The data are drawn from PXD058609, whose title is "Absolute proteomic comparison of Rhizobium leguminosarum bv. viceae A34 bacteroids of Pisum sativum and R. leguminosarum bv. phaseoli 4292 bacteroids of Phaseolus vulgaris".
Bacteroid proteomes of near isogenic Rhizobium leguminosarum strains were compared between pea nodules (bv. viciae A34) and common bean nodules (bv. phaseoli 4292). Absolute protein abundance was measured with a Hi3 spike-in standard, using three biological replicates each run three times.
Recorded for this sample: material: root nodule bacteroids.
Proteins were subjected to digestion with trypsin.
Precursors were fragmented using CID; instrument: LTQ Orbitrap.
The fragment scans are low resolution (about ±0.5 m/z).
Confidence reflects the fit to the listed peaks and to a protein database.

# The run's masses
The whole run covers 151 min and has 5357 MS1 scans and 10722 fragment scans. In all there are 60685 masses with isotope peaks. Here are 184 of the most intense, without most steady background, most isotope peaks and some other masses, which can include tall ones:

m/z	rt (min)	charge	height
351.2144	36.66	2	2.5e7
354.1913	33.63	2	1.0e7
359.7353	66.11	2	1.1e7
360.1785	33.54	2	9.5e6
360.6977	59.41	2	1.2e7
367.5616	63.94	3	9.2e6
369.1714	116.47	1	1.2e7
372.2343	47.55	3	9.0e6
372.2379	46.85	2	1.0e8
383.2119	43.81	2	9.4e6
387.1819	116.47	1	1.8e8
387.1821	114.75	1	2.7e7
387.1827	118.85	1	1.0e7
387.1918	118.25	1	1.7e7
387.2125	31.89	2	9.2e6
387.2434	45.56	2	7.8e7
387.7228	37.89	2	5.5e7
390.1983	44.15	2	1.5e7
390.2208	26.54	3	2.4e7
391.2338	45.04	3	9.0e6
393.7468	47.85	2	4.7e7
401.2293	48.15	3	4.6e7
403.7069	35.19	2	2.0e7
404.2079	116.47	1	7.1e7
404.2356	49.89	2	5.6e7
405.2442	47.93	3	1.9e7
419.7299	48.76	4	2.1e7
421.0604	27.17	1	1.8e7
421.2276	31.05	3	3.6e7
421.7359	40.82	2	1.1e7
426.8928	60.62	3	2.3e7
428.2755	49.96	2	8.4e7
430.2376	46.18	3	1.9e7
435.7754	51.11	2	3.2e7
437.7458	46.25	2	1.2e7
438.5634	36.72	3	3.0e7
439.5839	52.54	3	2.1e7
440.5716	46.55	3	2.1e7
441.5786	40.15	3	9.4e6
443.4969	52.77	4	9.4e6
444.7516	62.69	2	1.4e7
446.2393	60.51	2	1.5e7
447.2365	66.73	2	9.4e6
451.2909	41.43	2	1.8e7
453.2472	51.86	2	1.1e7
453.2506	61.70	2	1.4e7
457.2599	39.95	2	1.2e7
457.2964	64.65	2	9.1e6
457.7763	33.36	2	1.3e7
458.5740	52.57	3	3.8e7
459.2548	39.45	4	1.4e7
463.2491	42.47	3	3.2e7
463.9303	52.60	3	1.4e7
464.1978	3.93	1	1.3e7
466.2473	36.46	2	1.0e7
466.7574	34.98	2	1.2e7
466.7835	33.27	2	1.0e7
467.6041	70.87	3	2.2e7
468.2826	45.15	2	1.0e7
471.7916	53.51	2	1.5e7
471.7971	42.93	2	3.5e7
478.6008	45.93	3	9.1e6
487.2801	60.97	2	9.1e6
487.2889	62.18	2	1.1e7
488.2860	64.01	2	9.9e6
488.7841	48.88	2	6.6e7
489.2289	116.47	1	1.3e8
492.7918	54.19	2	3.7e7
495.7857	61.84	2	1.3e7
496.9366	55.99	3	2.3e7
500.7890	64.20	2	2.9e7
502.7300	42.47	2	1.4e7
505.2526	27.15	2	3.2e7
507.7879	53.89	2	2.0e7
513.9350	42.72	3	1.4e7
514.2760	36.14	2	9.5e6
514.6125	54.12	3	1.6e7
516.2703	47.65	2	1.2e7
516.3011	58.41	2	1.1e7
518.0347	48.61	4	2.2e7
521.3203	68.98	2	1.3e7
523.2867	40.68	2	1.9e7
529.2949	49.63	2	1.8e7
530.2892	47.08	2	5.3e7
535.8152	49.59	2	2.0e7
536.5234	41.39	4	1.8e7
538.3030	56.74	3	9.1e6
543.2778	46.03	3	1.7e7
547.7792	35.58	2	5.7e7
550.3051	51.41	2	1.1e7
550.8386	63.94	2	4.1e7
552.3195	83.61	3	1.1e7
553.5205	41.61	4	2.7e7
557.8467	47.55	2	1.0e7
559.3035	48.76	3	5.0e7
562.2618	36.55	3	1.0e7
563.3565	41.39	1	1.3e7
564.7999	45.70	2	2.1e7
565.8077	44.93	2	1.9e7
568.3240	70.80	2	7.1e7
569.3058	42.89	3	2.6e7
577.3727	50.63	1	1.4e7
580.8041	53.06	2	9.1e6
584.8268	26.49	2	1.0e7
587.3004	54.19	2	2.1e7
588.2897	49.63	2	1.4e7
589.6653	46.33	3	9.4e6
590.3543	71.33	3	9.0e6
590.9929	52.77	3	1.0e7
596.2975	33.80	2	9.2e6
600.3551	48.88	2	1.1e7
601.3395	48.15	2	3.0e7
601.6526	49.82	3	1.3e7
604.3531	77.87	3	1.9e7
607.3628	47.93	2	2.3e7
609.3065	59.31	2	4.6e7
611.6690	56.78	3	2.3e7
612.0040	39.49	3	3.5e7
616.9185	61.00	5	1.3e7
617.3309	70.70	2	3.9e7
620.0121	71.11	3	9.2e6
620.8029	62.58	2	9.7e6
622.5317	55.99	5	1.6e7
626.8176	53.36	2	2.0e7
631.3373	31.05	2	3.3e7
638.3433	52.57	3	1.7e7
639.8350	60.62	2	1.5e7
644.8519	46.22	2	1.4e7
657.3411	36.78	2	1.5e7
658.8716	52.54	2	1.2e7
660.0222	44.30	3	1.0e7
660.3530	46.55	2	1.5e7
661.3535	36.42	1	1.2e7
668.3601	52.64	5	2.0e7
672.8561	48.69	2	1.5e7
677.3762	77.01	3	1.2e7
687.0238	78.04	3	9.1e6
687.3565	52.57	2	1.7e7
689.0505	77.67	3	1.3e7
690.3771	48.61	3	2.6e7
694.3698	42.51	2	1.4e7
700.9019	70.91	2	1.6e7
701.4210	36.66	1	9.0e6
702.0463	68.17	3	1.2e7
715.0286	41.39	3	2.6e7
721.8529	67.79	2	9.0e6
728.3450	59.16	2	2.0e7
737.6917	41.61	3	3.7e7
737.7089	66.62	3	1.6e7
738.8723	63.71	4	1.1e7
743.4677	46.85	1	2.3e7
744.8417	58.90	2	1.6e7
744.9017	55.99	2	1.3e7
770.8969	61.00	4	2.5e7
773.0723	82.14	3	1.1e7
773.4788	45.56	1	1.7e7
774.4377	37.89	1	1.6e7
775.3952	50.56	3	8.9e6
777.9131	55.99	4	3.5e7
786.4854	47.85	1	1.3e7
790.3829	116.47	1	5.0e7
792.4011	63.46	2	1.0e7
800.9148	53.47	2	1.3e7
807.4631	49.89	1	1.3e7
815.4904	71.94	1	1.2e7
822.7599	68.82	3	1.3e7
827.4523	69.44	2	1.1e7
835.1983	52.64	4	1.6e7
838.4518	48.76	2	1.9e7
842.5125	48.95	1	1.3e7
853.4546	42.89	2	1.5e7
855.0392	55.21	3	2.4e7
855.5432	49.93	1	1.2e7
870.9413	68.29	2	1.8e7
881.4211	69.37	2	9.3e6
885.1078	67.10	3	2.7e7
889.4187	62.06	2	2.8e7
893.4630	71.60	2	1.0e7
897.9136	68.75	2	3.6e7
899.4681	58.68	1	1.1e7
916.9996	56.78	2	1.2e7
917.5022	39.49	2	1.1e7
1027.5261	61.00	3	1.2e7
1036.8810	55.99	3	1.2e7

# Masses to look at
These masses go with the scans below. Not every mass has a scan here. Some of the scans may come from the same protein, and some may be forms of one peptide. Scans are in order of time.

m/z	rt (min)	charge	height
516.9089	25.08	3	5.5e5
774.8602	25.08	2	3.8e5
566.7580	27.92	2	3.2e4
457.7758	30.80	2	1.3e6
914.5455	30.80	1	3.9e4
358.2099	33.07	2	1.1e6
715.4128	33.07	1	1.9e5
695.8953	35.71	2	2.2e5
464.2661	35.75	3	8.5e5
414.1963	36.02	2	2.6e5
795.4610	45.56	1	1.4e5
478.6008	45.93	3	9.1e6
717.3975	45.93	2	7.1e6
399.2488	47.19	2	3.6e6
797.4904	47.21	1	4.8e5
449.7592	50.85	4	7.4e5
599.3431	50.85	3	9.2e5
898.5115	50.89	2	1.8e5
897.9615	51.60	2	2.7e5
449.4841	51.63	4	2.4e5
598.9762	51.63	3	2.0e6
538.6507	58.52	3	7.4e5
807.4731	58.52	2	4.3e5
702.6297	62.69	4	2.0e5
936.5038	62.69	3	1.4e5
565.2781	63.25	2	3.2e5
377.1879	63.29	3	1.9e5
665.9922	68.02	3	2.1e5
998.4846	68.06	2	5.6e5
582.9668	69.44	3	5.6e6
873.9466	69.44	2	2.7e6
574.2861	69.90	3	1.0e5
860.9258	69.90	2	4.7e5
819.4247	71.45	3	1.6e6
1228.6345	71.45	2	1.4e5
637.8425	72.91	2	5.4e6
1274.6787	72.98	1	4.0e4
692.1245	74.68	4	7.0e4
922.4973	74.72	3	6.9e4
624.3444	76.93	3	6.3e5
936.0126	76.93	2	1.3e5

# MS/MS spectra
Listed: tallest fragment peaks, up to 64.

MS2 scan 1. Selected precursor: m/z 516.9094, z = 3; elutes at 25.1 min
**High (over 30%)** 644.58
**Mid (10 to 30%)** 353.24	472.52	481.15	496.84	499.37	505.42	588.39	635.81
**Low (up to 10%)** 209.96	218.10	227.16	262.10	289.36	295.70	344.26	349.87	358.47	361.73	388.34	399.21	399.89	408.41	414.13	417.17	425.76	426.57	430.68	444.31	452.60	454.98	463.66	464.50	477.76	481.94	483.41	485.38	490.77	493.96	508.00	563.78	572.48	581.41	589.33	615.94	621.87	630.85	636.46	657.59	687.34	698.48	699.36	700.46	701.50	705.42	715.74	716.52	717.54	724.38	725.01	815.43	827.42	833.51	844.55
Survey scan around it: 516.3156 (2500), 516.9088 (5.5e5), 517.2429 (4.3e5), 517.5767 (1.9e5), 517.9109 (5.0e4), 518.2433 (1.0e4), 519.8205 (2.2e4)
Fragment matches: y4+ = 388.34, y6+ +AE = 588.39, y7+ +Q = 716.52, y8+ +Q = 844.55, y11++ +RDD = 615.94, y12++ +G = 644.58, y13++ +C(cam) = 724.38, b2+ +TC(cam) = 262.10, b6++ = 353.24, b7+ +Q = 833.51, b8++ +Q = 481.15, b10++ +AE = 581.41, y5-H2O+ = 499.37, b7-H2O++ = 408.41, b8-H2O++ = 472.52, b9-H2O++ = 508.00, y6+ isotope = 589.33, y7+ isotope = 717.54
Matches:
1) TC(cam)GRDDQQAEVAAK, probability 0.99
From: Branched chain amino acid ABC transporter substrate-binding protein (BA011_13685, A0A1B1CAF6)

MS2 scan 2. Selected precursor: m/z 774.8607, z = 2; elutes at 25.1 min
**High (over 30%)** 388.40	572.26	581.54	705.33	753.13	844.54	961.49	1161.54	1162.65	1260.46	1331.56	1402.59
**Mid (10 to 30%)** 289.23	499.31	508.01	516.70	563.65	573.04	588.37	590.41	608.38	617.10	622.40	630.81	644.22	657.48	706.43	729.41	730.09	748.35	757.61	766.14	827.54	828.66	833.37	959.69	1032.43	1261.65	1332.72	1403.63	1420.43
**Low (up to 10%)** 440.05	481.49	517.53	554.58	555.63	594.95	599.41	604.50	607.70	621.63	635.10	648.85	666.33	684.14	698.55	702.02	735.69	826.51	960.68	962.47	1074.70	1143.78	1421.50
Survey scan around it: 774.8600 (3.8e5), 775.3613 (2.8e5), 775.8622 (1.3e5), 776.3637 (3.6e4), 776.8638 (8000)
Same neutral mass as scan 1, in a different charge state and at about the same time. The peaks in common include that scan's b7+, b8++, b10++, y4+, y6+ and y8+.
Fragment matches: y3+ +AAK = 289.23, y4+ +V = 388.40, y6+ +AE = 588.37, y8+ +QQ = 844.54, y10+ +DD = 1074.70, b5+ = 590.41, b6+ +D = 705.33, b7+ +Q = 833.37, b8+ +Q = 961.49, b8++ = 481.49, b9+ +A = 1032.43, b10+ +E = 1161.54, b10++ = 581.54, b11+ +V = 1260.46, b11++ = 630.81, b12+ +A = 1331.56, b12++ = 666.33, b13+ +A = 1402.59, b13++ = 702.02, y5-H2O+ = 499.31, y8-H2O+ = 826.51, b5-H2O+ = 572.26, prec-H2O++ = 766.14, b6+ isotope = 706.43, b8+ isotope = 962.47, b10+ isotope = 1162.65, b11+ isotope = 1261.65, b12+ isotope = 1332.72, b13+ isotope = 1403.63
Matches:
1) TC(cam)GRDDQQAEVAAK, probability 0.99
From: Branched chain amino acid ABC transporter substrate-binding protein (BA011_13685, A0A1B1CAF6)

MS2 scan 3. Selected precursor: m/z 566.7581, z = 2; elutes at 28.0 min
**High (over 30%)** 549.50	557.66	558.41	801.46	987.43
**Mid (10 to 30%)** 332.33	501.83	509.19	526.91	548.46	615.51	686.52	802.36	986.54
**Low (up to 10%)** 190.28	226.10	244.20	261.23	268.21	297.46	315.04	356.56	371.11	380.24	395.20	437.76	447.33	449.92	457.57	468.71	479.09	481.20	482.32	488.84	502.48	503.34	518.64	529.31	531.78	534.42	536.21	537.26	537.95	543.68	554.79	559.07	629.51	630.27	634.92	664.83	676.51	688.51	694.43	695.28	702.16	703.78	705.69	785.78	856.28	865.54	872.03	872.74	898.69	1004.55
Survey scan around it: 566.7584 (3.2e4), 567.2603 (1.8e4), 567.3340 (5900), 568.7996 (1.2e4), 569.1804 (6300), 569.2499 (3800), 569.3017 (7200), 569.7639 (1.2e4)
Fragment matches: y2+ +NK = 261.23, y3+ +A = 332.33, y4+ +D = 447.33, y8+ = 865.54, b2+ +(pyro)-QR = 268.21, b5+ +MSE = 615.51, b6+ +A = 686.52, b7+ +D = 801.46, b9+ +AN = 986.54, y2-NH3+ = 244.20, y6-H2O+ = 629.51, y9-NH3+ = 1004.55, y9-H2O++ = 502.48, prec-H2O++ = 557.66, b7+ isotope = 802.36
Matches:
1) (pyro)-QRMSEADANK, probability 0.98
From: Flagellar biosynthesis protein FlgM (A4A59_29805, A0A154IBT9)

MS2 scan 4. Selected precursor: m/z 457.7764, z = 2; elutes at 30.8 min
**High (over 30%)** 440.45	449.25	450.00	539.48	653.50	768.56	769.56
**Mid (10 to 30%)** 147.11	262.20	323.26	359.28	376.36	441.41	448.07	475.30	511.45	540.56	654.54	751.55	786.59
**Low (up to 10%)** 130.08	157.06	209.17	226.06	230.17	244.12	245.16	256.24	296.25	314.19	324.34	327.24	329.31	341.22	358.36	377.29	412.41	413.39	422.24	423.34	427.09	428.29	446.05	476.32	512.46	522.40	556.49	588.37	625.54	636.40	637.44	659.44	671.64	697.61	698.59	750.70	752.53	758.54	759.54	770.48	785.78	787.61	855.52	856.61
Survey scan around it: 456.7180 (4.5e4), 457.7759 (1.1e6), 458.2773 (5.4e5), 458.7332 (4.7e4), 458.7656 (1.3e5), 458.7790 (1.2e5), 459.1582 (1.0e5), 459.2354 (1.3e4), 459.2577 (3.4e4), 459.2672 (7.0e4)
Fragment matches: y1+ +K = 147.11, y2+ +D = 262.20, y3+ +N = 376.36, y4+ +V = 475.30, y5+ +I = 588.37, y6+ +A = 659.44, y7+ +V = 758.54, b2+ +RV = 256.24, b3+ +A = 327.24, b4+ +I = 440.45, b5+ +V = 539.48, b6+ +N = 653.50, b7+ +D = 768.56, y2-H2O+ = 244.12, y2-NH3+ = 245.16, y3-NH3+ = 359.28, b5-NH3+ = 522.40, b6-NH3+ = 636.40, b7-NH3+ = 751.55, a4+ = 412.41, a5+ = 511.45, a6+ = 625.54, prec-H2O++ = 449.25, y3+ isotope = 377.29, b4+ isotope = 441.41, y4+ isotope = 476.32, b5+ isotope = 540.56, b6-NH3+ isotope = 637.44, b6+ isotope = 654.54, b7-NH3+ isotope = 752.53, y7+ isotope = 759.54, b7+ isotope = 769.56
Matches:
1) RVAIVNDK, probability 0.98
From: Branched chain amino acid ABC transporter substrate-binding protein (BA011_13685, A0A1B1CAF6)

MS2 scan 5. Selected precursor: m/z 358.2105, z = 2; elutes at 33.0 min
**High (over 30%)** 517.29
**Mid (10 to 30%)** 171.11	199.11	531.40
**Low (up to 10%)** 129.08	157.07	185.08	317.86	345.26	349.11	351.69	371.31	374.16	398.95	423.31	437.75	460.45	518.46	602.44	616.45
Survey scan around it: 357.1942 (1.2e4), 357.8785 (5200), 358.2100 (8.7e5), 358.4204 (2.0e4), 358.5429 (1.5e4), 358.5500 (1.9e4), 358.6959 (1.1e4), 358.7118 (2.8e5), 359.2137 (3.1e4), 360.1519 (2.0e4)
Fragment matches: y3+ +GIR = 345.26, y5+ +GD = 517.29, y6+ +V = 616.45, b2+ +VV = 199.11, b4+ +GD = 371.31, a2+ = 171.11, y5+ isotope = 518.46
Matches:
1) VVGDGIR, probability 0.98
From: Branched chain amino acid ABC transporter substrate-binding protein (BA011_13685, A0A1B1CAF6)

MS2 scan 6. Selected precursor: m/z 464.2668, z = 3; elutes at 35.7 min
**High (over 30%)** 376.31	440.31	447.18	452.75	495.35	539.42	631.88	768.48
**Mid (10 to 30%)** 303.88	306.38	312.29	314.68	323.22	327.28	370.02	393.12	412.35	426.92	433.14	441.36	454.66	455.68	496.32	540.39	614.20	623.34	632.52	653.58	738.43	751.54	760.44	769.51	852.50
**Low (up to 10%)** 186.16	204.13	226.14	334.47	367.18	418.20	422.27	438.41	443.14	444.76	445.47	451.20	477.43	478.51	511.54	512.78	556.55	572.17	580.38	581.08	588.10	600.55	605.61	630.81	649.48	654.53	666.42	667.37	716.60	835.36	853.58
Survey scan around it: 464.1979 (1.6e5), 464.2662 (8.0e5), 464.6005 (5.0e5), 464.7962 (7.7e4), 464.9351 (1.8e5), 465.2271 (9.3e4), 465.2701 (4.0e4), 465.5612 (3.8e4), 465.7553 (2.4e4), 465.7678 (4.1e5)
Against scan 4, the neutral mass is about 476.24 Da heavier. The peaks in common include scan 4's b4+, b5+, b6+ and b7+. Shifted by that mass: that scan's y1+ to 623.34 (y6+ here), y2+ to 738.43 (y7+ here), y3+ to 852.50 (y8+ here).
Fragment matches: y2+ +GK = 204.13, y3+ +Y = 367.18, y4+ +A = 438.41, y5+ +G = 495.35, y6+ +K = 623.34, y6++ = 312.29, y7+ +D = 738.43, y7++ = 370.02, y8+ +N = 852.50, y8++ = 426.92, b4+ = 440.31, b5+ +V = 539.42, b6+ +N = 653.58, b7+ +D = 768.48, y2-H2O+ = 186.16, b4-H2O+ = 422.27, b3+ or b6++ = 327.28, a4+ or y12+++ = 412.35, b4+ isotope = 441.36, y5+ isotope = 496.32, b5+ isotope = 540.39, b6+ isotope = 654.53, b7+ isotope = 769.51, y8+ isotope = 853.58
Matches:
1) RVAIVNDKGAYGK, probability 0.70
2) RIAVVNDKGAYGK, probability 0.25
The fragments do not clearly separate these candidates.
From: Branched chain amino acid ABC transporter substrate-binding protein (BA011_13685, A0A1B1CAF6), if the peptide is right

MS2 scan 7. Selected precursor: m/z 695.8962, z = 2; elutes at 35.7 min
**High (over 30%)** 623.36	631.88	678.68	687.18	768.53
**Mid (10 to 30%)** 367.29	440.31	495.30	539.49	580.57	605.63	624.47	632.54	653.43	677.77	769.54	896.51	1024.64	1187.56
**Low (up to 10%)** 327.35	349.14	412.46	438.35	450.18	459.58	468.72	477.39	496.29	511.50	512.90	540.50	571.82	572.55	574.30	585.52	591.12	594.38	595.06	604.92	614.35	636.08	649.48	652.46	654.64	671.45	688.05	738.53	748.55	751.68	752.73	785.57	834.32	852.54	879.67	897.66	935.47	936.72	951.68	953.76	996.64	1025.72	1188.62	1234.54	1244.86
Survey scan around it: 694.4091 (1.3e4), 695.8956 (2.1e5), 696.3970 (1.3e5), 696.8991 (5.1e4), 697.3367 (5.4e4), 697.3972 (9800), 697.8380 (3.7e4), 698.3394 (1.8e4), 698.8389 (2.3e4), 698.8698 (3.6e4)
Compared with scan 4, this peptide measures about 476.24 Da heavier. Shared peaks include scan 4's b4+, b5+, b6+ and b7+. Moved by the same mass: scan 4's y1+ to 623.36 (y6+ here), y2+ to 738.53 (y7+ here), y3+ to 852.54 (y8+ here).
Fragment matches: y3+ +YGK = 367.29, y4+ +A = 438.35, y5+ +G = 495.30, y6+ +K = 623.36, y7+ +D = 738.53, y8+ +N = 852.54, b4+ = 440.31, b5+ +V = 539.49, b6+ +N = 653.43, b7+ +D = 768.53, b8+ +K = 896.51, b10+ +GA = 1024.64, b11+ +Y = 1187.56, y3-H2O+ = 349.14, a10+ = 996.64, prec-H2O++ = 687.18, y5+ isotope = 496.29, b5+ isotope = 540.50, y6+ isotope = 624.47, b7+ isotope = 769.54, b8+ isotope = 897.66, b10+ isotope = 1025.72, b11+ isotope = 1188.62
Matches:
1) RVAIVNDKGAYGK, probability 0.90
2) RIAVVNDKGAYGK, probability 0.10
The fragments do not clearly separate these candidates.
From: Branched chain amino acid ABC transporter substrate-binding protein (BA011_13685, A0A1B1CAF6)

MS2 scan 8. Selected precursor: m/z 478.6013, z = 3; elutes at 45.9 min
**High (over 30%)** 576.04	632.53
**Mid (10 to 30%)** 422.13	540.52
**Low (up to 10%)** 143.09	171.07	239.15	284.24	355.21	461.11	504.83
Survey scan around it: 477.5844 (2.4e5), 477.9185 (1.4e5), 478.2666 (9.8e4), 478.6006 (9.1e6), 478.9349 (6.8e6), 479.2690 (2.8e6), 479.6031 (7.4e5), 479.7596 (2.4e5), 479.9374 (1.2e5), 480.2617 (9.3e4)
Fragment matches: y10++ = 540.52, y11++ +A = 576.04, y12++ +L = 632.53, y12+++ = 422.13, b2+ +GL = 171.07, b3+ +L = 284.24, b4+ +A = 355.21, a2+ = 143.09
Matches:
1) GLLAADESTSTIKK, probability 0.90
From: Fructose-bisphosphate aldolase (DLJ82_2169, A0A2Z4YGZ9)

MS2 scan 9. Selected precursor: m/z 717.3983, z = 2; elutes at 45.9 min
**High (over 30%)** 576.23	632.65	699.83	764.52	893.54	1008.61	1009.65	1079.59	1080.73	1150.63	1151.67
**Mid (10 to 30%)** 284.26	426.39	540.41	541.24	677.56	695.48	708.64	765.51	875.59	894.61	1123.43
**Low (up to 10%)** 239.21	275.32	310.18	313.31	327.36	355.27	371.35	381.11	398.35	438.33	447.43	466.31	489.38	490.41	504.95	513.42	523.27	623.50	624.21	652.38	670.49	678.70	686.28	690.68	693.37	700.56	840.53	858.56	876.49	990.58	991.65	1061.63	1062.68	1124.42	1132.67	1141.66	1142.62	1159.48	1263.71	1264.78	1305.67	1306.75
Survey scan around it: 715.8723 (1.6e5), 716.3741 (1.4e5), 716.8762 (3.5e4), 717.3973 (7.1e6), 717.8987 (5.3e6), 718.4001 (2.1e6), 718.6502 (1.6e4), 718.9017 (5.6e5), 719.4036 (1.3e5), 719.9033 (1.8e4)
Same neutral mass as scan 8, at another charge and at about the same time. Recurring here: scan 8's b3+, b4+, y10++ and y12++.
Fragment matches: y2+ +KK = 275.32, y4+ +TI = 489.38, y6+ +TS = 677.56, y7+ +S = 764.52, y8+ +E = 893.54, y8++ = 447.43, y9+ +D = 1008.61, y9++ = 504.95, y10+ +A = 1079.59, y10++ = 540.41, y11+ +A = 1150.63, y12+ +L = 1263.71, y12++ = 632.65, b3+ +GLL = 284.26, b4+ +A = 355.27, b5+ +A = 426.39, b7+ +DE = 670.49, b9+ +ST = 858.56, y3-NH3+ = 371.35, y8-H2O+ = 875.59, y8-H2O++ = 438.33, y9-H2O+ = 990.58, y10-H2O+ = 1061.63, y11-H2O+ = 1132.67, b6-H2O+ = 523.27, b7-H2O+ = 652.38, b9-H2O+ = 840.53, b12-H2O+ = 1141.66, a4+ = 327.36, a5+ = 398.35, a6+ = 513.42, y5+ or y11++ = 576.23, prec-H2O++ = 708.64, y6+ isotope = 678.70, y7+ isotope = 765.51, y8+ isotope = 894.61, y9-H2O+ isotope = 991.65, y9+ isotope = 1009.65, y10+ isotope = 1080.73, b12-H2O+ isotope = 1142.62, y11+ isotope = 1151.67, y12+ isotope = 1264.78
Matches:
1) GLLAADESTSTIKK, probability 0.99
From: Fructose-bisphosphate aldolase (DLJ82_2169, A0A2Z4YGZ9)

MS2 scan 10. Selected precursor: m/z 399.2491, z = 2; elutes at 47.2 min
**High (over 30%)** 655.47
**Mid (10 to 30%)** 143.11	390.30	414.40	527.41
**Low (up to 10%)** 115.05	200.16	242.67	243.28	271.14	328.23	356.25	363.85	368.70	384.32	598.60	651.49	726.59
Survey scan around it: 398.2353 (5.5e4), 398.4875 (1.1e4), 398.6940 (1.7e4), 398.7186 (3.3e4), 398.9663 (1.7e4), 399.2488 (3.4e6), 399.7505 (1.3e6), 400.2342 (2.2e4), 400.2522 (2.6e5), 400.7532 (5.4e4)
Fragment matches: y4+ = 414.40, y5+ +I = 527.41, y6+ +A = 598.60, y7+ +G = 655.47, y7++ = 328.23, y8++ +A = 363.85, b2+ +AA = 143.11, b3+ +G = 200.16, b4+ +A = 271.14, b5+ +I = 384.32, b8+ +PGI = 651.49, prec-H2O++ = 390.30
Matches:
1) AAGAIPGIK, probability 0.99
From: Fructose-bisphosphate aldolase (DLJ82_2169, A0A2Z4YGZ9)

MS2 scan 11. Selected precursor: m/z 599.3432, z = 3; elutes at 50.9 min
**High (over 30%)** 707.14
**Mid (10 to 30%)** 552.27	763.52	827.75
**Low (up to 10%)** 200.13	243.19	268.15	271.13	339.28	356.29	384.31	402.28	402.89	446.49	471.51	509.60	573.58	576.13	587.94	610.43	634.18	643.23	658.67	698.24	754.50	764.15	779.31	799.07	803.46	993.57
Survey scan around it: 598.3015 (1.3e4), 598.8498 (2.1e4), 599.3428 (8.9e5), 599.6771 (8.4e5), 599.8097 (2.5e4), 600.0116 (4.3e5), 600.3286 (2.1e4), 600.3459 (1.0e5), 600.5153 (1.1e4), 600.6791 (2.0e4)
Compared with scan 10, the neutral mass is about 998.52 Da heavier. The peaks in common include that scan's b4+ and b5+. Moved by the same mass, divided by the ion's charge: scan 10's y7++ to 827.75 (y17++ here).
Fragment matches: y8+ = 803.46, y8++ = 402.28, y13++ = 658.67, y14++ +P = 707.14, y15++ +I = 763.52, y17++ +GA = 827.75, y17+++ = 552.27, b4+ = 271.13, b5+ +I = 384.31, b11+ = 993.57, a5+ = 356.29, y14-H2O++ or y14-NH3++ = 698.24
Matches:
1) AAGAIPGIKVDTGAKPMAK, probability 0.99
From: Fructose-bisphosphate aldolase (DLJ82_2169, A0A2Z4YGZ9)

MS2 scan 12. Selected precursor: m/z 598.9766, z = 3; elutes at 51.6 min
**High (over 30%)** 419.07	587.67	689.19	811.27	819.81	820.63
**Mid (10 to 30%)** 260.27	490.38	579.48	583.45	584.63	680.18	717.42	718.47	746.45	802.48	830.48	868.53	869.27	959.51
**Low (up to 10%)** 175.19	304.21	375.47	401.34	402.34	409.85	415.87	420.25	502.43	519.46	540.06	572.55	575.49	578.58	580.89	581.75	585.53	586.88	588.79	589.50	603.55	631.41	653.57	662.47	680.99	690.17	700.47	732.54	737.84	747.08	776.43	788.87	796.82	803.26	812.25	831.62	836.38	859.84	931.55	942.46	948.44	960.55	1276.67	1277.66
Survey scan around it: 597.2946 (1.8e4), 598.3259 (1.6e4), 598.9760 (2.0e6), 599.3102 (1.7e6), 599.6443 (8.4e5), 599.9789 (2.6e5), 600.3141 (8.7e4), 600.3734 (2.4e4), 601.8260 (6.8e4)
Fragment matches: y1+ +R = 175.19, y4+ +TSR = 519.46, y4++ = 260.27, y7+ +STE = 836.38, y7++ = 419.07, y11++ = 653.57, y13++ +DA = 746.45, y14++ +F = 819.81, b2+ +RF = 304.21, b4+ +DA = 490.38, b6+ +IN = 717.42, b7+ +L = 830.48, b7++ = 415.87, b8+ +E = 959.51, b11+ +STE = 1276.67, b14++ +TSR = 811.27, y5-NH3+ = 631.41, y8-NH3+ = 948.44, b8-NH3+ = 942.46, y12++ or b12++ = 689.19, y13-NH3++ or y13-H2O++ = 737.84, b6+ isotope = 718.47, b7+ isotope = 831.62, b8+ isotope = 960.55, b11+ isotope = 1277.66
Matches:
1) RFDAINLESTETSRR, probability 0.99
From: Fructose-bisphosphate aldolase (DLJ82_2169, A0A2Z4YGZ9)

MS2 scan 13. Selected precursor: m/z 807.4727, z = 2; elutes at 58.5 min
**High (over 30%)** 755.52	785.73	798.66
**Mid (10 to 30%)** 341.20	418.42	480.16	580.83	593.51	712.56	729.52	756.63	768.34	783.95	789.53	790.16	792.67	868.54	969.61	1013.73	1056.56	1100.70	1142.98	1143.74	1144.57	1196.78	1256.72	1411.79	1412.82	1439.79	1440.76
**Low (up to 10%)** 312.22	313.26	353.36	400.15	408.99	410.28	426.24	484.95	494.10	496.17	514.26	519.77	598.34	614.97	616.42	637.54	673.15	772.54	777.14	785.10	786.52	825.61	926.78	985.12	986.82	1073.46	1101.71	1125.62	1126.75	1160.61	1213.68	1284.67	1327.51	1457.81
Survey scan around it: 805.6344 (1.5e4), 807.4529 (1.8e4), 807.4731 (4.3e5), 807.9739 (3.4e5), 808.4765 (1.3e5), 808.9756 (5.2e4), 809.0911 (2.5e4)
Fragment matches: y4+ = 418.42, y7+ +PTR = 772.54, y9+ +TL = 986.82, y9++ = 494.10, y10+ +S = 1073.46, y11+ +S = 1160.61, y11++ = 580.83, y12++ +I = 637.54, y13++ +A = 673.15, y14+ +I = 1457.81, b4+ = 341.20, b8+ = 729.52, b12+ = 1196.78, b15+ +GSV = 1439.79, y7-NH3+ = 755.52, y8-NH3+ = 868.54, y9-NH3+ = 969.61, y10-NH3+ = 1056.56, y11-NH3+ = 1143.74, y12-NH3+ = 1256.72, a4+ = 313.26, a5+ = 426.24, prec-H2O++ = 798.66, y7-NH3+ isotope = 756.63, y11-NH3+ isotope = 1144.57, b15+ isotope = 1440.76
Matches:
1) GVIAISSTLPTRGSVR, probability 0.99
From: Fructose-bisphosphate aldolase (DLJ82_2169, A0A2Z4YGZ9)

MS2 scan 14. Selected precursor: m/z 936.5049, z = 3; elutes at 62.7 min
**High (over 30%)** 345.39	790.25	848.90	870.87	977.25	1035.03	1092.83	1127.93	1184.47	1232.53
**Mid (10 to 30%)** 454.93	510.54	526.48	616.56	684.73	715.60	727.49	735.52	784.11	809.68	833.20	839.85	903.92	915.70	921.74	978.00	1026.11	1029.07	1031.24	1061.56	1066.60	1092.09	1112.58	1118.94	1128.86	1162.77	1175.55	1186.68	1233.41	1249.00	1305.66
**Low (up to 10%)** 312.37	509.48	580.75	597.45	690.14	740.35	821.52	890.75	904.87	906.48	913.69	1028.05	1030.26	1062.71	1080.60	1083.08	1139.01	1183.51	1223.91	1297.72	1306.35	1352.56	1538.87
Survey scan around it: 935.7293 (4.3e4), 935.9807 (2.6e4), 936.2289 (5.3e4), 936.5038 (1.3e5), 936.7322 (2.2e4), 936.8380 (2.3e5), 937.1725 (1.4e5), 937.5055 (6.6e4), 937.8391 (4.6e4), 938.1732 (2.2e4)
Fragment matches: y3+ +GIR = 345.39, y6+ +VGD = 616.56, y7+ +V = 715.60, y12+ = 1186.68, y17++ = 848.90, y20++ +AGE = 977.25, y21++ +D = 1035.03, y21+++ = 690.14, y22++ +D = 1092.09, y23++ +A = 1127.93, y24++ +L = 1184.47, y25++ +E = 1249.00, y25+++ = 833.20, y26++ +L = 1305.66, y26+++ = 870.87, b3+ +VVL = 312.37, b11+ = 1112.58, b18++ = 890.75, b25++ = 1232.53, y17-H2O++ = 839.85, y23-H2O++ = 1118.94, a5+ = 526.48, a6+ = 597.45
Matches:
1) VVLELADDAGEPKQGVSAANKVVGDGIR, probability 0.99
From: Branched chain amino acid ABC transporter substrate-binding protein (BA011_13685, A0A1B1CAF6)

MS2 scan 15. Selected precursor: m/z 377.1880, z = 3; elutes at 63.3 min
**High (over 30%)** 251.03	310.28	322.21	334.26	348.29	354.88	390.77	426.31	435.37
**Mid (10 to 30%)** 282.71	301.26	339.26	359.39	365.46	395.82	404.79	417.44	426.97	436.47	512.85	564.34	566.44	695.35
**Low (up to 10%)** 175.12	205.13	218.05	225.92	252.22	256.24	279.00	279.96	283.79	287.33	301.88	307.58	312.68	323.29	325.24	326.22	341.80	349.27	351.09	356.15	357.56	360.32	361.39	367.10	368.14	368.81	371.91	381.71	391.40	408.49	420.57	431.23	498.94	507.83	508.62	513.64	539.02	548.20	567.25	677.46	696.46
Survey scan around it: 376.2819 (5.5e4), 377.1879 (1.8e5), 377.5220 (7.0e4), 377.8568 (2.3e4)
Fragment matches: y1+ +R = 175.12, y2+ +F = 322.21, y3+ +L = 435.37, y4+ +M = 566.44, y6++ +RE = 426.31, y7++ +Y = 507.83, b4+ = 564.34, b4++ = 282.71, b6++ +ML = 404.79, b6-H2O++ = 395.82, y5++ or b5++ = 348.29, y6-H2O++ or y3-H2O+ = 417.44, b5+ or y5+ = 695.35, y3+ isotope = 436.47, y4+ isotope = 567.25
Matches:
1) DYREMLFR, probability 0.99
From: Fructose-bisphosphate aldolase (DLJ82_2169, A0A2Z4YGZ9)

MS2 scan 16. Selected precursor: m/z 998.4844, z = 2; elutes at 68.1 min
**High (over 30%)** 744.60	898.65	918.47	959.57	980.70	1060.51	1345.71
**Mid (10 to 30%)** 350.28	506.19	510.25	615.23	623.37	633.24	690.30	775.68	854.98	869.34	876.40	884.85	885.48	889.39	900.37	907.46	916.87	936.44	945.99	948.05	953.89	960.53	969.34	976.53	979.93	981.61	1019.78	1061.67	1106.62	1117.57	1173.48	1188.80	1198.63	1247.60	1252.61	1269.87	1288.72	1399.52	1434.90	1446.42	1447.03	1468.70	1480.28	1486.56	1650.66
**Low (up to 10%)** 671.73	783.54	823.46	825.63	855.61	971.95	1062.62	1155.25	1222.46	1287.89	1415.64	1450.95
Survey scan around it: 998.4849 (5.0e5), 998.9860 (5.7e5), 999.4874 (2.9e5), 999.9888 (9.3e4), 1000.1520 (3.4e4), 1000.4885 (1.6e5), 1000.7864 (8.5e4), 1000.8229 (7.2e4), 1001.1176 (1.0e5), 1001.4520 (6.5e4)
Fragment matches: y4+ = 510.25, y6+ +SF = 744.60, y8+ +SQ = 959.57, y9+ +T = 1060.51, y10+ +L = 1173.48, y11+ +D = 1288.72, y12+ +G = 1345.71, y16++ = 898.65, b8+ = 823.46, b9+ +L = 936.44, b12+ +TSQ = 1252.61, b14+ +SF = 1486.56, b6-H2O+ = 633.24, b7-H2O+ = 690.30, b9-H2O+ = 918.47, b11-H2O+ = 1106.62, b14-H2O+ = 1468.70, a6+ = 623.37, y8+ isotope = 960.53, y9+ isotope = 1061.67
Matches:
1) VTYGETGDLTSQSFSLYK, probability 0.99
From: Branched chain amino acid ABC transporter substrate-binding protein (BA011_13685, A0A1B1CAF6)

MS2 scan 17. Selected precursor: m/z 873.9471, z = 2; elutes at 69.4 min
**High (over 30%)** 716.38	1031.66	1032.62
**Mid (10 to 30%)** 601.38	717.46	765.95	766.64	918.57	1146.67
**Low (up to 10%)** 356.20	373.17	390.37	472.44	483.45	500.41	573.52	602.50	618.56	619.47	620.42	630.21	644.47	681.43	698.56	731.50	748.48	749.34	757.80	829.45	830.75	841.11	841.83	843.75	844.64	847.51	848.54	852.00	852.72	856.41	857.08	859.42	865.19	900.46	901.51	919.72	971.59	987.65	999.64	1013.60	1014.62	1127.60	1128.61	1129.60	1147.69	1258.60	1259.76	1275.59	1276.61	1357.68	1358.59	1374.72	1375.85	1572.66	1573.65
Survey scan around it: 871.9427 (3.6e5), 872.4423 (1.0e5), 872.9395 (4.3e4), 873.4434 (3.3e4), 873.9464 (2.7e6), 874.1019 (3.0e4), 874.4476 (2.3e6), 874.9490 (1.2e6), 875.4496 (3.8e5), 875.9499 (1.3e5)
Fragment matches: y4+ = 390.37, y6+ +MV = 620.42, y7+ +Q = 748.48, y8+ +V = 847.51, y9+ +A = 918.57, y10+ +I = 1031.66, y11+ +D = 1146.67, y13+ +VE = 1374.72, y14++ +R = 765.95, b5+ = 601.38, b6+ +D = 716.38, b8+ +IA = 900.46, b9+ +V = 999.64, b9++ = 500.41, b10+ +Q = 1127.60, y7-NH3+ = 731.50, y10-H2O+ = 1013.60, y10-NH3+ = 1014.62, y11-H2O+ = 1128.61, b3-NH3+ = 356.20, a9+ = 971.59, prec-H2O++ = 865.19, b5+ isotope = 602.50, b6+ isotope = 717.46, y7+ isotope = 749.34, y8+ isotope = 848.54, y9+ isotope = 919.72, y10+ isotope = 1032.62, y11+ isotope = 1147.69, y13+ isotope = 1375.85
Matches:
1) SERVEDIAVQMVTGGR, probability 0.99
From: Fructose-bisphosphate aldolase (DLJ82_2169, A0A2Z4YGZ9)

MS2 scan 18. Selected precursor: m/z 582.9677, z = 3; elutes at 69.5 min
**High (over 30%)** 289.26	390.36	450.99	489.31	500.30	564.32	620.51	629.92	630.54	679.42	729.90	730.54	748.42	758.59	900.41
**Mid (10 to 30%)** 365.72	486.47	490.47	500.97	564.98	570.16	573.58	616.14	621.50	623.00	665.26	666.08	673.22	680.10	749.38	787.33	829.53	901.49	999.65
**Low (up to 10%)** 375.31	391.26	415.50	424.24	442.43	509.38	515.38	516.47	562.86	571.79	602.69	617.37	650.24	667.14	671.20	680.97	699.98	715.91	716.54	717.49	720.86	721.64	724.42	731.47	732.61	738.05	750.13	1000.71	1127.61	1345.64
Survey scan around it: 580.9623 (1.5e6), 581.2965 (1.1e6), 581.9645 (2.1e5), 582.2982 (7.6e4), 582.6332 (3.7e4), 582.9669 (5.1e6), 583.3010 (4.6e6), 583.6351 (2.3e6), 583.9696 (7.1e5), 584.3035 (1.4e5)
The same neutral mass as scan 17, at another charge and at about the same time. Recurring here: that scan's b6+, b8+, b9+, b9++, b10+, y4+, y6+ and y7+.
Fragment matches: y3+ +GGR = 289.26, y4+ +T = 390.36, y5+ +V = 489.31, y6+ +M = 620.51, y7+ +Q = 748.42, y8++ +V = 424.24, y10++ +IA = 516.47, b6+ = 716.54, b7+ +I = 829.53, b8+ +A = 900.41, b8++ = 450.99, b9+ +V = 999.65, b9++ = 500.30, b10+ +Q = 1127.61, b10++ = 564.32, b11++ +M = 629.92, b12++ +V = 679.42, b13++ +T = 729.90, b14++ +G = 758.59, b15++ +G = 787.33, y4+ isotope = 391.26, y5+ isotope = 490.47, y6+ isotope = 621.50, y7+ isotope = 749.38, b8+ isotope = 901.49, b9+ isotope = 1000.71
Matches:
1) SERVEDIAVQMVTGGR, probability 0.99
From: Fructose-bisphosphate aldolase (DLJ82_2169, A0A2Z4YGZ9)

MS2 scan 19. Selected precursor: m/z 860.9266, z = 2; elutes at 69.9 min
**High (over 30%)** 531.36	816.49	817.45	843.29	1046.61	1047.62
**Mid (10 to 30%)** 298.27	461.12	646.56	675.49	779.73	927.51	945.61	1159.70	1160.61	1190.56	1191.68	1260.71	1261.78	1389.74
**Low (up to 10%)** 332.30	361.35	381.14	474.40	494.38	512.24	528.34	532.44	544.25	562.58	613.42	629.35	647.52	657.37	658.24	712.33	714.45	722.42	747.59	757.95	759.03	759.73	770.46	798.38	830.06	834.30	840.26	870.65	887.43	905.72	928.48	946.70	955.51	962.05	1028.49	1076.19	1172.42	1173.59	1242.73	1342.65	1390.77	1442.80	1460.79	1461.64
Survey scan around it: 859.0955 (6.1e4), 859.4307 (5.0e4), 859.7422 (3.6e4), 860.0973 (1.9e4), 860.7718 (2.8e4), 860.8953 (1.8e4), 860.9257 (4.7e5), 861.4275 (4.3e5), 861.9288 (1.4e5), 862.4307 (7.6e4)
Fragment matches: y3+ +GER = 361.35, y4+ +L = 474.40, y5+ +G = 531.36, y6+ +D = 646.56, y8+ +GL = 816.49, y9+ +E = 945.61, y10+ +T = 1046.61, y11+ +I = 1159.70, y12+ +T = 1260.71, y13+ +E = 1389.74, y14+ +A = 1460.79, y15++ +P = 779.73, b3+ +YPA = 332.30, b4+ +E = 461.12, b6+ +TI = 675.49, b11+ = 1190.56, y6-NH3+ = 629.35, y9-H2O+ = 927.51, y10-H2O+ = 1028.49, y12-H2O+ = 1242.73, y14-H2O+ = 1442.80, y15-H2O++ = 770.46, b5-H2O+ = 544.25, b6-H2O+ = 657.37, b8-H2O+ = 887.43, b13-H2O+ = 1342.65, y5+ isotope = 532.44, y6+ isotope = 647.52, b6-H2O+ isotope = 658.24, y8+ isotope = 817.45, y9+ isotope = 946.70, y10+ isotope = 1047.62, y11+ isotope = 1160.61, b11+ isotope = 1191.68, y12+ isotope = 1261.78, y13+ isotope = 1390.77, y14+ isotope = 1461.64
Matches:
1) YPAETITEGLDGLGER, probability 0.99
From: Fructose-bisphosphate aldolase (DLJ82_2169, A0A2Z4YGZ9)

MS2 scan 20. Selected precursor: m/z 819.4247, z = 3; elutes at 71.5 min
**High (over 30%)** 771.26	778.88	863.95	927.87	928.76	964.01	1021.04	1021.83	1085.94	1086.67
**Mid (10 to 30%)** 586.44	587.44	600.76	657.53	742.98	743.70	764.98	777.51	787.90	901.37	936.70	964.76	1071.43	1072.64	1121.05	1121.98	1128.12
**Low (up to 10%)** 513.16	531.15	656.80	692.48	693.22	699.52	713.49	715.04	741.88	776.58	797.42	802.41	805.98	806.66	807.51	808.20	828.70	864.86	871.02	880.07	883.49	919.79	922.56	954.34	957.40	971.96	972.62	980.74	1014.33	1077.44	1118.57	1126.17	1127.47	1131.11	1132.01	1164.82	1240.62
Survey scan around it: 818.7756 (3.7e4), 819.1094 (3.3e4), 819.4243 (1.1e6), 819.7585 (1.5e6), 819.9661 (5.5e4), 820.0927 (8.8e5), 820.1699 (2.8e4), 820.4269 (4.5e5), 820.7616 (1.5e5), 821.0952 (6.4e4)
Fragment matches: y6+ = 586.44, y7+ +I = 699.52, y9+ +EE = 957.40, y11+ +GG = 1071.43, y13++ +LK = 656.80, y14++ +A = 692.48, y15++ +T = 742.98, y16++ +A = 778.88, y18++ +AV = 863.95, y19++ +E = 927.87, y20++ +A = 964.01, y21++ +D = 1021.04, y22++ +E = 1085.94, y23++ +A = 1121.05, y24++ +S = 1164.82, b6+ = 531.15, b9+ +AEA = 802.41, b10+ +V = 901.37, b15++ = 693.22, b6-H2O+ = 513.16
Matches:
1) AGSAEDAEAVATALKGGEEIPTAIGK, probability 0.99
From: Branched chain amino acid ABC transporter substrate-binding protein (BA011_13685, A0A1B1CAF6)

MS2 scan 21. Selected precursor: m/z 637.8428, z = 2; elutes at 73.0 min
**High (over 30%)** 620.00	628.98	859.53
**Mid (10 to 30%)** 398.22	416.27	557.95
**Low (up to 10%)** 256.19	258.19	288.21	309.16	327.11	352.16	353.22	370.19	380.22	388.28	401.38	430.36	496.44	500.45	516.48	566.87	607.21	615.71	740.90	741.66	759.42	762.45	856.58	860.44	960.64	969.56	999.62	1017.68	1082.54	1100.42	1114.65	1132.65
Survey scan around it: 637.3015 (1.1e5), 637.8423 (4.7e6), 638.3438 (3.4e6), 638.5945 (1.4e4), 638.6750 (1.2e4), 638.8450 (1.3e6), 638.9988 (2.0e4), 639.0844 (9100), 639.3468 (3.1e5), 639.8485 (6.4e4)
Fragment matches: y3+ +IIR = 401.38, y4+ +D = 516.48, y5+ +V = 615.71, y6+ +F = 762.45, y7+ +P = 859.53, y7++ = 430.36, y8+ +T = 960.64, y9+ +G = 1017.68, y10++ +D = 566.87, b5+ = 416.27, y9-H2O++ = 500.45, y10-H2O++ = 557.95, b5-H2O+ = 398.22, b8-H2O+ = 741.66, b11-H2O+ = 1082.54, prec-H2O++ = 628.98, y7+ isotope = 860.44
Matches:
1) AADGTPFVDIIR, probability 0.99
From: Fructose-bisphosphate aldolase (DLJ82_2169, A0A2Z4YGZ9)

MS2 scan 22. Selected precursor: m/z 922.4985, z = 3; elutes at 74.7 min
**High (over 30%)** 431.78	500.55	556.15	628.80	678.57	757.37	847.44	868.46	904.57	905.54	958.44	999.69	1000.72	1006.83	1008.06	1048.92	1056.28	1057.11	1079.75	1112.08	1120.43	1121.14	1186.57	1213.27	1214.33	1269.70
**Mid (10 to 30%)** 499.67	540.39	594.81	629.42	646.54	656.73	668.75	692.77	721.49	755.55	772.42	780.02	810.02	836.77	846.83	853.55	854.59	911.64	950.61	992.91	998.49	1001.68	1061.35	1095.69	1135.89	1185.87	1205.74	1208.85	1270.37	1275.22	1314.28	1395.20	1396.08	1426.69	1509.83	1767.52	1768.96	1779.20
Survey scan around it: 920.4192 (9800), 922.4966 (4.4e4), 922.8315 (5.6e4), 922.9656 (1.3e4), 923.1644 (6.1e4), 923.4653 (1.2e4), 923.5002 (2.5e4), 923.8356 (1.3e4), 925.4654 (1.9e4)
Fragment matches: y7+ = 646.54, y10+ +PKQ = 999.69, y10++ = 500.55, y12+ +GE = 1185.87, y13++ +A = 628.80, y20++ = 1006.83, y21++ +V = 1056.28, y22++ +K = 1120.43, y24++ +GE = 1213.27, y25++ +L = 1269.70, y25+++ = 846.83, b9+ = 853.55, b11+ +LE = 1095.69, b15+ = 1509.83, b15++ = 755.55, b12+ or b25-H2O++ = 1208.85, y10+ isotope = 1000.72
Matches:
1) GGILGEKVVLELADDAGEPKQGVSAANK, probability 0.90
From: Branched chain amino acid ABC transporter substrate-binding protein (BA011_13685, A0A1B1CAF6)

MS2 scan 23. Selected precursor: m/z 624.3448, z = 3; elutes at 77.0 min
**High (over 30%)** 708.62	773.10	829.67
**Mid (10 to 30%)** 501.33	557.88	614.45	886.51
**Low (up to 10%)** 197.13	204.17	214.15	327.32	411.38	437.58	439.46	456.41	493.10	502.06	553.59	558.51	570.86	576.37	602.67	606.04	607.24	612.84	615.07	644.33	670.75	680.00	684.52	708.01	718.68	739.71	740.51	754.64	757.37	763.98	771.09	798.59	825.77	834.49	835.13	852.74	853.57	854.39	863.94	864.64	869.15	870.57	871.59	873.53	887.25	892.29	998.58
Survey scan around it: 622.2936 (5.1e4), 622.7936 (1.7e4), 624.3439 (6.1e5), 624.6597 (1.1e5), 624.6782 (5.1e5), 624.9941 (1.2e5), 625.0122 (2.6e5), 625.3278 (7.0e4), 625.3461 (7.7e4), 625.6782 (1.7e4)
Fragment matches: y8+ = 873.53, y8++ = 437.58, y9++ +K = 501.33, y10++ +L = 557.88, y11++ +I = 614.45, y12++ +M = 680.00, y13++ +G = 708.62, y14++ +E = 773.10, y15++ +L = 829.67, y16++ +N = 886.51, b2+ +VN = 214.15, b4+ +LE = 456.41, b8+ = 870.57, b15++ = 834.49, y14-H2O++ = 763.98, b7-NH3+ = 740.51, b8-NH3+ = 853.57, b8-NH3+ isotope = 854.39, b8+ isotope = 871.59
Matches:
1) VNLEGMILKPNMVIDGK, probability 0.99
From: Fructose-bisphosphate aldolase (DLJ82_2169, A0A2Z4YGZ9)

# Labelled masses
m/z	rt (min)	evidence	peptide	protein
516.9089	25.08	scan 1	TC(cam)GRDDQQAEVAAK	Branched chain amino acid ABC transporter substrate-binding protein (A0A1B1CAF6)
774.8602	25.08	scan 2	TC(cam)GRDDQQAEVAAK	Branched chain amino acid ABC transporter substrate-binding protein (A0A1B1CAF6)
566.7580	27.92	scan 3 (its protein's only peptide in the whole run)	(pyro)-QRMSEADANK	Flagellar biosynthesis protein FlgM (A0A154IBT9) (rests on one peptide)
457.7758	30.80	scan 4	RVAIVNDK	Branched chain amino acid ABC transporter substrate-binding protein (A0A1B1CAF6)
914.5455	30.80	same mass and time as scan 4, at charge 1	RVAIVNDK	Branched chain amino acid ABC transporter substrate-binding protein (A0A1B1CAF6)
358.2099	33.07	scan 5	VVGDGIR	Branched chain amino acid ABC transporter substrate-binding protein (A0A1B1CAF6)
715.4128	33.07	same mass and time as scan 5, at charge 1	VVGDGIR	Branched chain amino acid ABC transporter substrate-binding protein (A0A1B1CAF6)
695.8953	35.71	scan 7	RVAIVNDKGAYGK	Branched chain amino acid ABC transporter substrate-binding protein (A0A1B1CAF6)
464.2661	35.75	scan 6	RVAIVNDKGAYGK (uncertain)	Branched chain amino acid ABC transporter substrate-binding protein (A0A1B1CAF6), if the peptide is right
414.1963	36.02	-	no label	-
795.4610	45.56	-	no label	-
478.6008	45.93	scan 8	GLLAADESTSTIKK	Fructose-bisphosphate aldolase (A0A2Z4YGZ9)
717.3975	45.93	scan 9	GLLAADESTSTIKK	Fructose-bisphosphate aldolase (A0A2Z4YGZ9)
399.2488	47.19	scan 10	AAGAIPGIK	Fructose-bisphosphate aldolase (A0A2Z4YGZ9)
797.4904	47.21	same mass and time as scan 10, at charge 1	AAGAIPGIK	Fructose-bisphosphate aldolase (A0A2Z4YGZ9)
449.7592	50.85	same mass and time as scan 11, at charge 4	AAGAIPGIKVDTGAKPMAK	Fructose-bisphosphate aldolase (A0A2Z4YGZ9)
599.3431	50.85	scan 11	AAGAIPGIKVDTGAKPMAK	Fructose-bisphosphate aldolase (A0A2Z4YGZ9)
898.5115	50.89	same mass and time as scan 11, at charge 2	AAGAIPGIKVDTGAKPMAK	Fructose-bisphosphate aldolase (A0A2Z4YGZ9)
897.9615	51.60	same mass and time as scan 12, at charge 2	RFDAINLESTETSRR	Fructose-bisphosphate aldolase (A0A2Z4YGZ9)
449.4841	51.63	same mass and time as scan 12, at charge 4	RFDAINLESTETSRR	Fructose-bisphosphate aldolase (A0A2Z4YGZ9)
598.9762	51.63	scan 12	RFDAINLESTETSRR	Fructose-bisphosphate aldolase (A0A2Z4YGZ9)
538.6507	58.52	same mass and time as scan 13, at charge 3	GVIAISSTLPTRGSVR	Fructose-bisphosphate aldolase (A0A2Z4YGZ9)
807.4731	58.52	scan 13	GVIAISSTLPTRGSVR	Fructose-bisphosphate aldolase (A0A2Z4YGZ9)
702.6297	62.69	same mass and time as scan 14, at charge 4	VVLELADDAGEPKQGVSAANKVVGDGIR	Branched chain amino acid ABC transporter substrate-binding protein (A0A1B1CAF6)
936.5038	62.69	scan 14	VVLELADDAGEPKQGVSAANKVVGDGIR	Branched chain amino acid ABC transporter substrate-binding protein (A0A1B1CAF6)
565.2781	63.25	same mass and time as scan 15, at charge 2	DYREMLFR	Fructose-bisphosphate aldolase (A0A2Z4YGZ9)
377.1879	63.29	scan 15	DYREMLFR	Fructose-bisphosphate aldolase (A0A2Z4YGZ9)
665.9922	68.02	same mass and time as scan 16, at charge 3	VTYGETGDLTSQSFSLYK	Branched chain amino acid ABC transporter substrate-binding protein (A0A1B1CAF6)
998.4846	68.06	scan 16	VTYGETGDLTSQSFSLYK	Branched chain amino acid ABC transporter substrate-binding protein (A0A1B1CAF6)
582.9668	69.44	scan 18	SERVEDIAVQMVTGGR	Fructose-bisphosphate aldolase (A0A2Z4YGZ9)
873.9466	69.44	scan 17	SERVEDIAVQMVTGGR	Fructose-bisphosphate aldolase (A0A2Z4YGZ9)
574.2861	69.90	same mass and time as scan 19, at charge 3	YPAETITEGLDGLGER	Fructose-bisphosphate aldolase (A0A2Z4YGZ9)
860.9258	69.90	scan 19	YPAETITEGLDGLGER	Fructose-bisphosphate aldolase (A0A2Z4YGZ9)
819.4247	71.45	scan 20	AGSAEDAEAVATALKGGEEIPTAIGK	Branched chain amino acid ABC transporter substrate-binding protein (A0A1B1CAF6)
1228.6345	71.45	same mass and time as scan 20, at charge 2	AGSAEDAEAVATALKGGEEIPTAIGK	Branched chain amino acid ABC transporter substrate-binding protein (A0A1B1CAF6)
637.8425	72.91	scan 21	AADGTPFVDIIR	Fructose-bisphosphate aldolase (A0A2Z4YGZ9)
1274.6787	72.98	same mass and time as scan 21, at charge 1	AADGTPFVDIIR	Fructose-bisphosphate aldolase (A0A2Z4YGZ9)
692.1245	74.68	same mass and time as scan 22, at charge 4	GGILGEKVVLELADDAGEPKQGVSAANK	Branched chain amino acid ABC transporter substrate-binding protein (A0A1B1CAF6)
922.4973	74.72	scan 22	GGILGEKVVLELADDAGEPKQGVSAANK	Branched chain amino acid ABC transporter substrate-binding protein (A0A1B1CAF6)
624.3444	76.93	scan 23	VNLEGMILKPNMVIDGK	Fructose-bisphosphate aldolase (A0A2Z4YGZ9)
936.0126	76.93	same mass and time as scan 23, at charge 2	VNLEGMILKPNMVIDGK	Fructose-bisphosphate aldolase (A0A2Z4YGZ9)

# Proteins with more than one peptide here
- Scans 1, 2, 4, 5, 7, 14, 16, 20 and 22: 8 peptides of Branched chain amino acid ABC transporter substrate-binding protein (BA011_13685, A0A1B1CAF6). These scans cover residues 58-92, 138-151, 161-173 and 314-357 of its 367 residues. Scan 6 may belong here too.
- Scans 8, 9, 10, 11, 12, 13, 15, 17, 18, 19, 21 and 23: 10 peptides of Fructose-bisphosphate aldolase (DLJ82_2169, A0A2Z4YGZ9). These scans cover residues 2-54, 77-123, 139-154 and 214-230 of its 341 residues.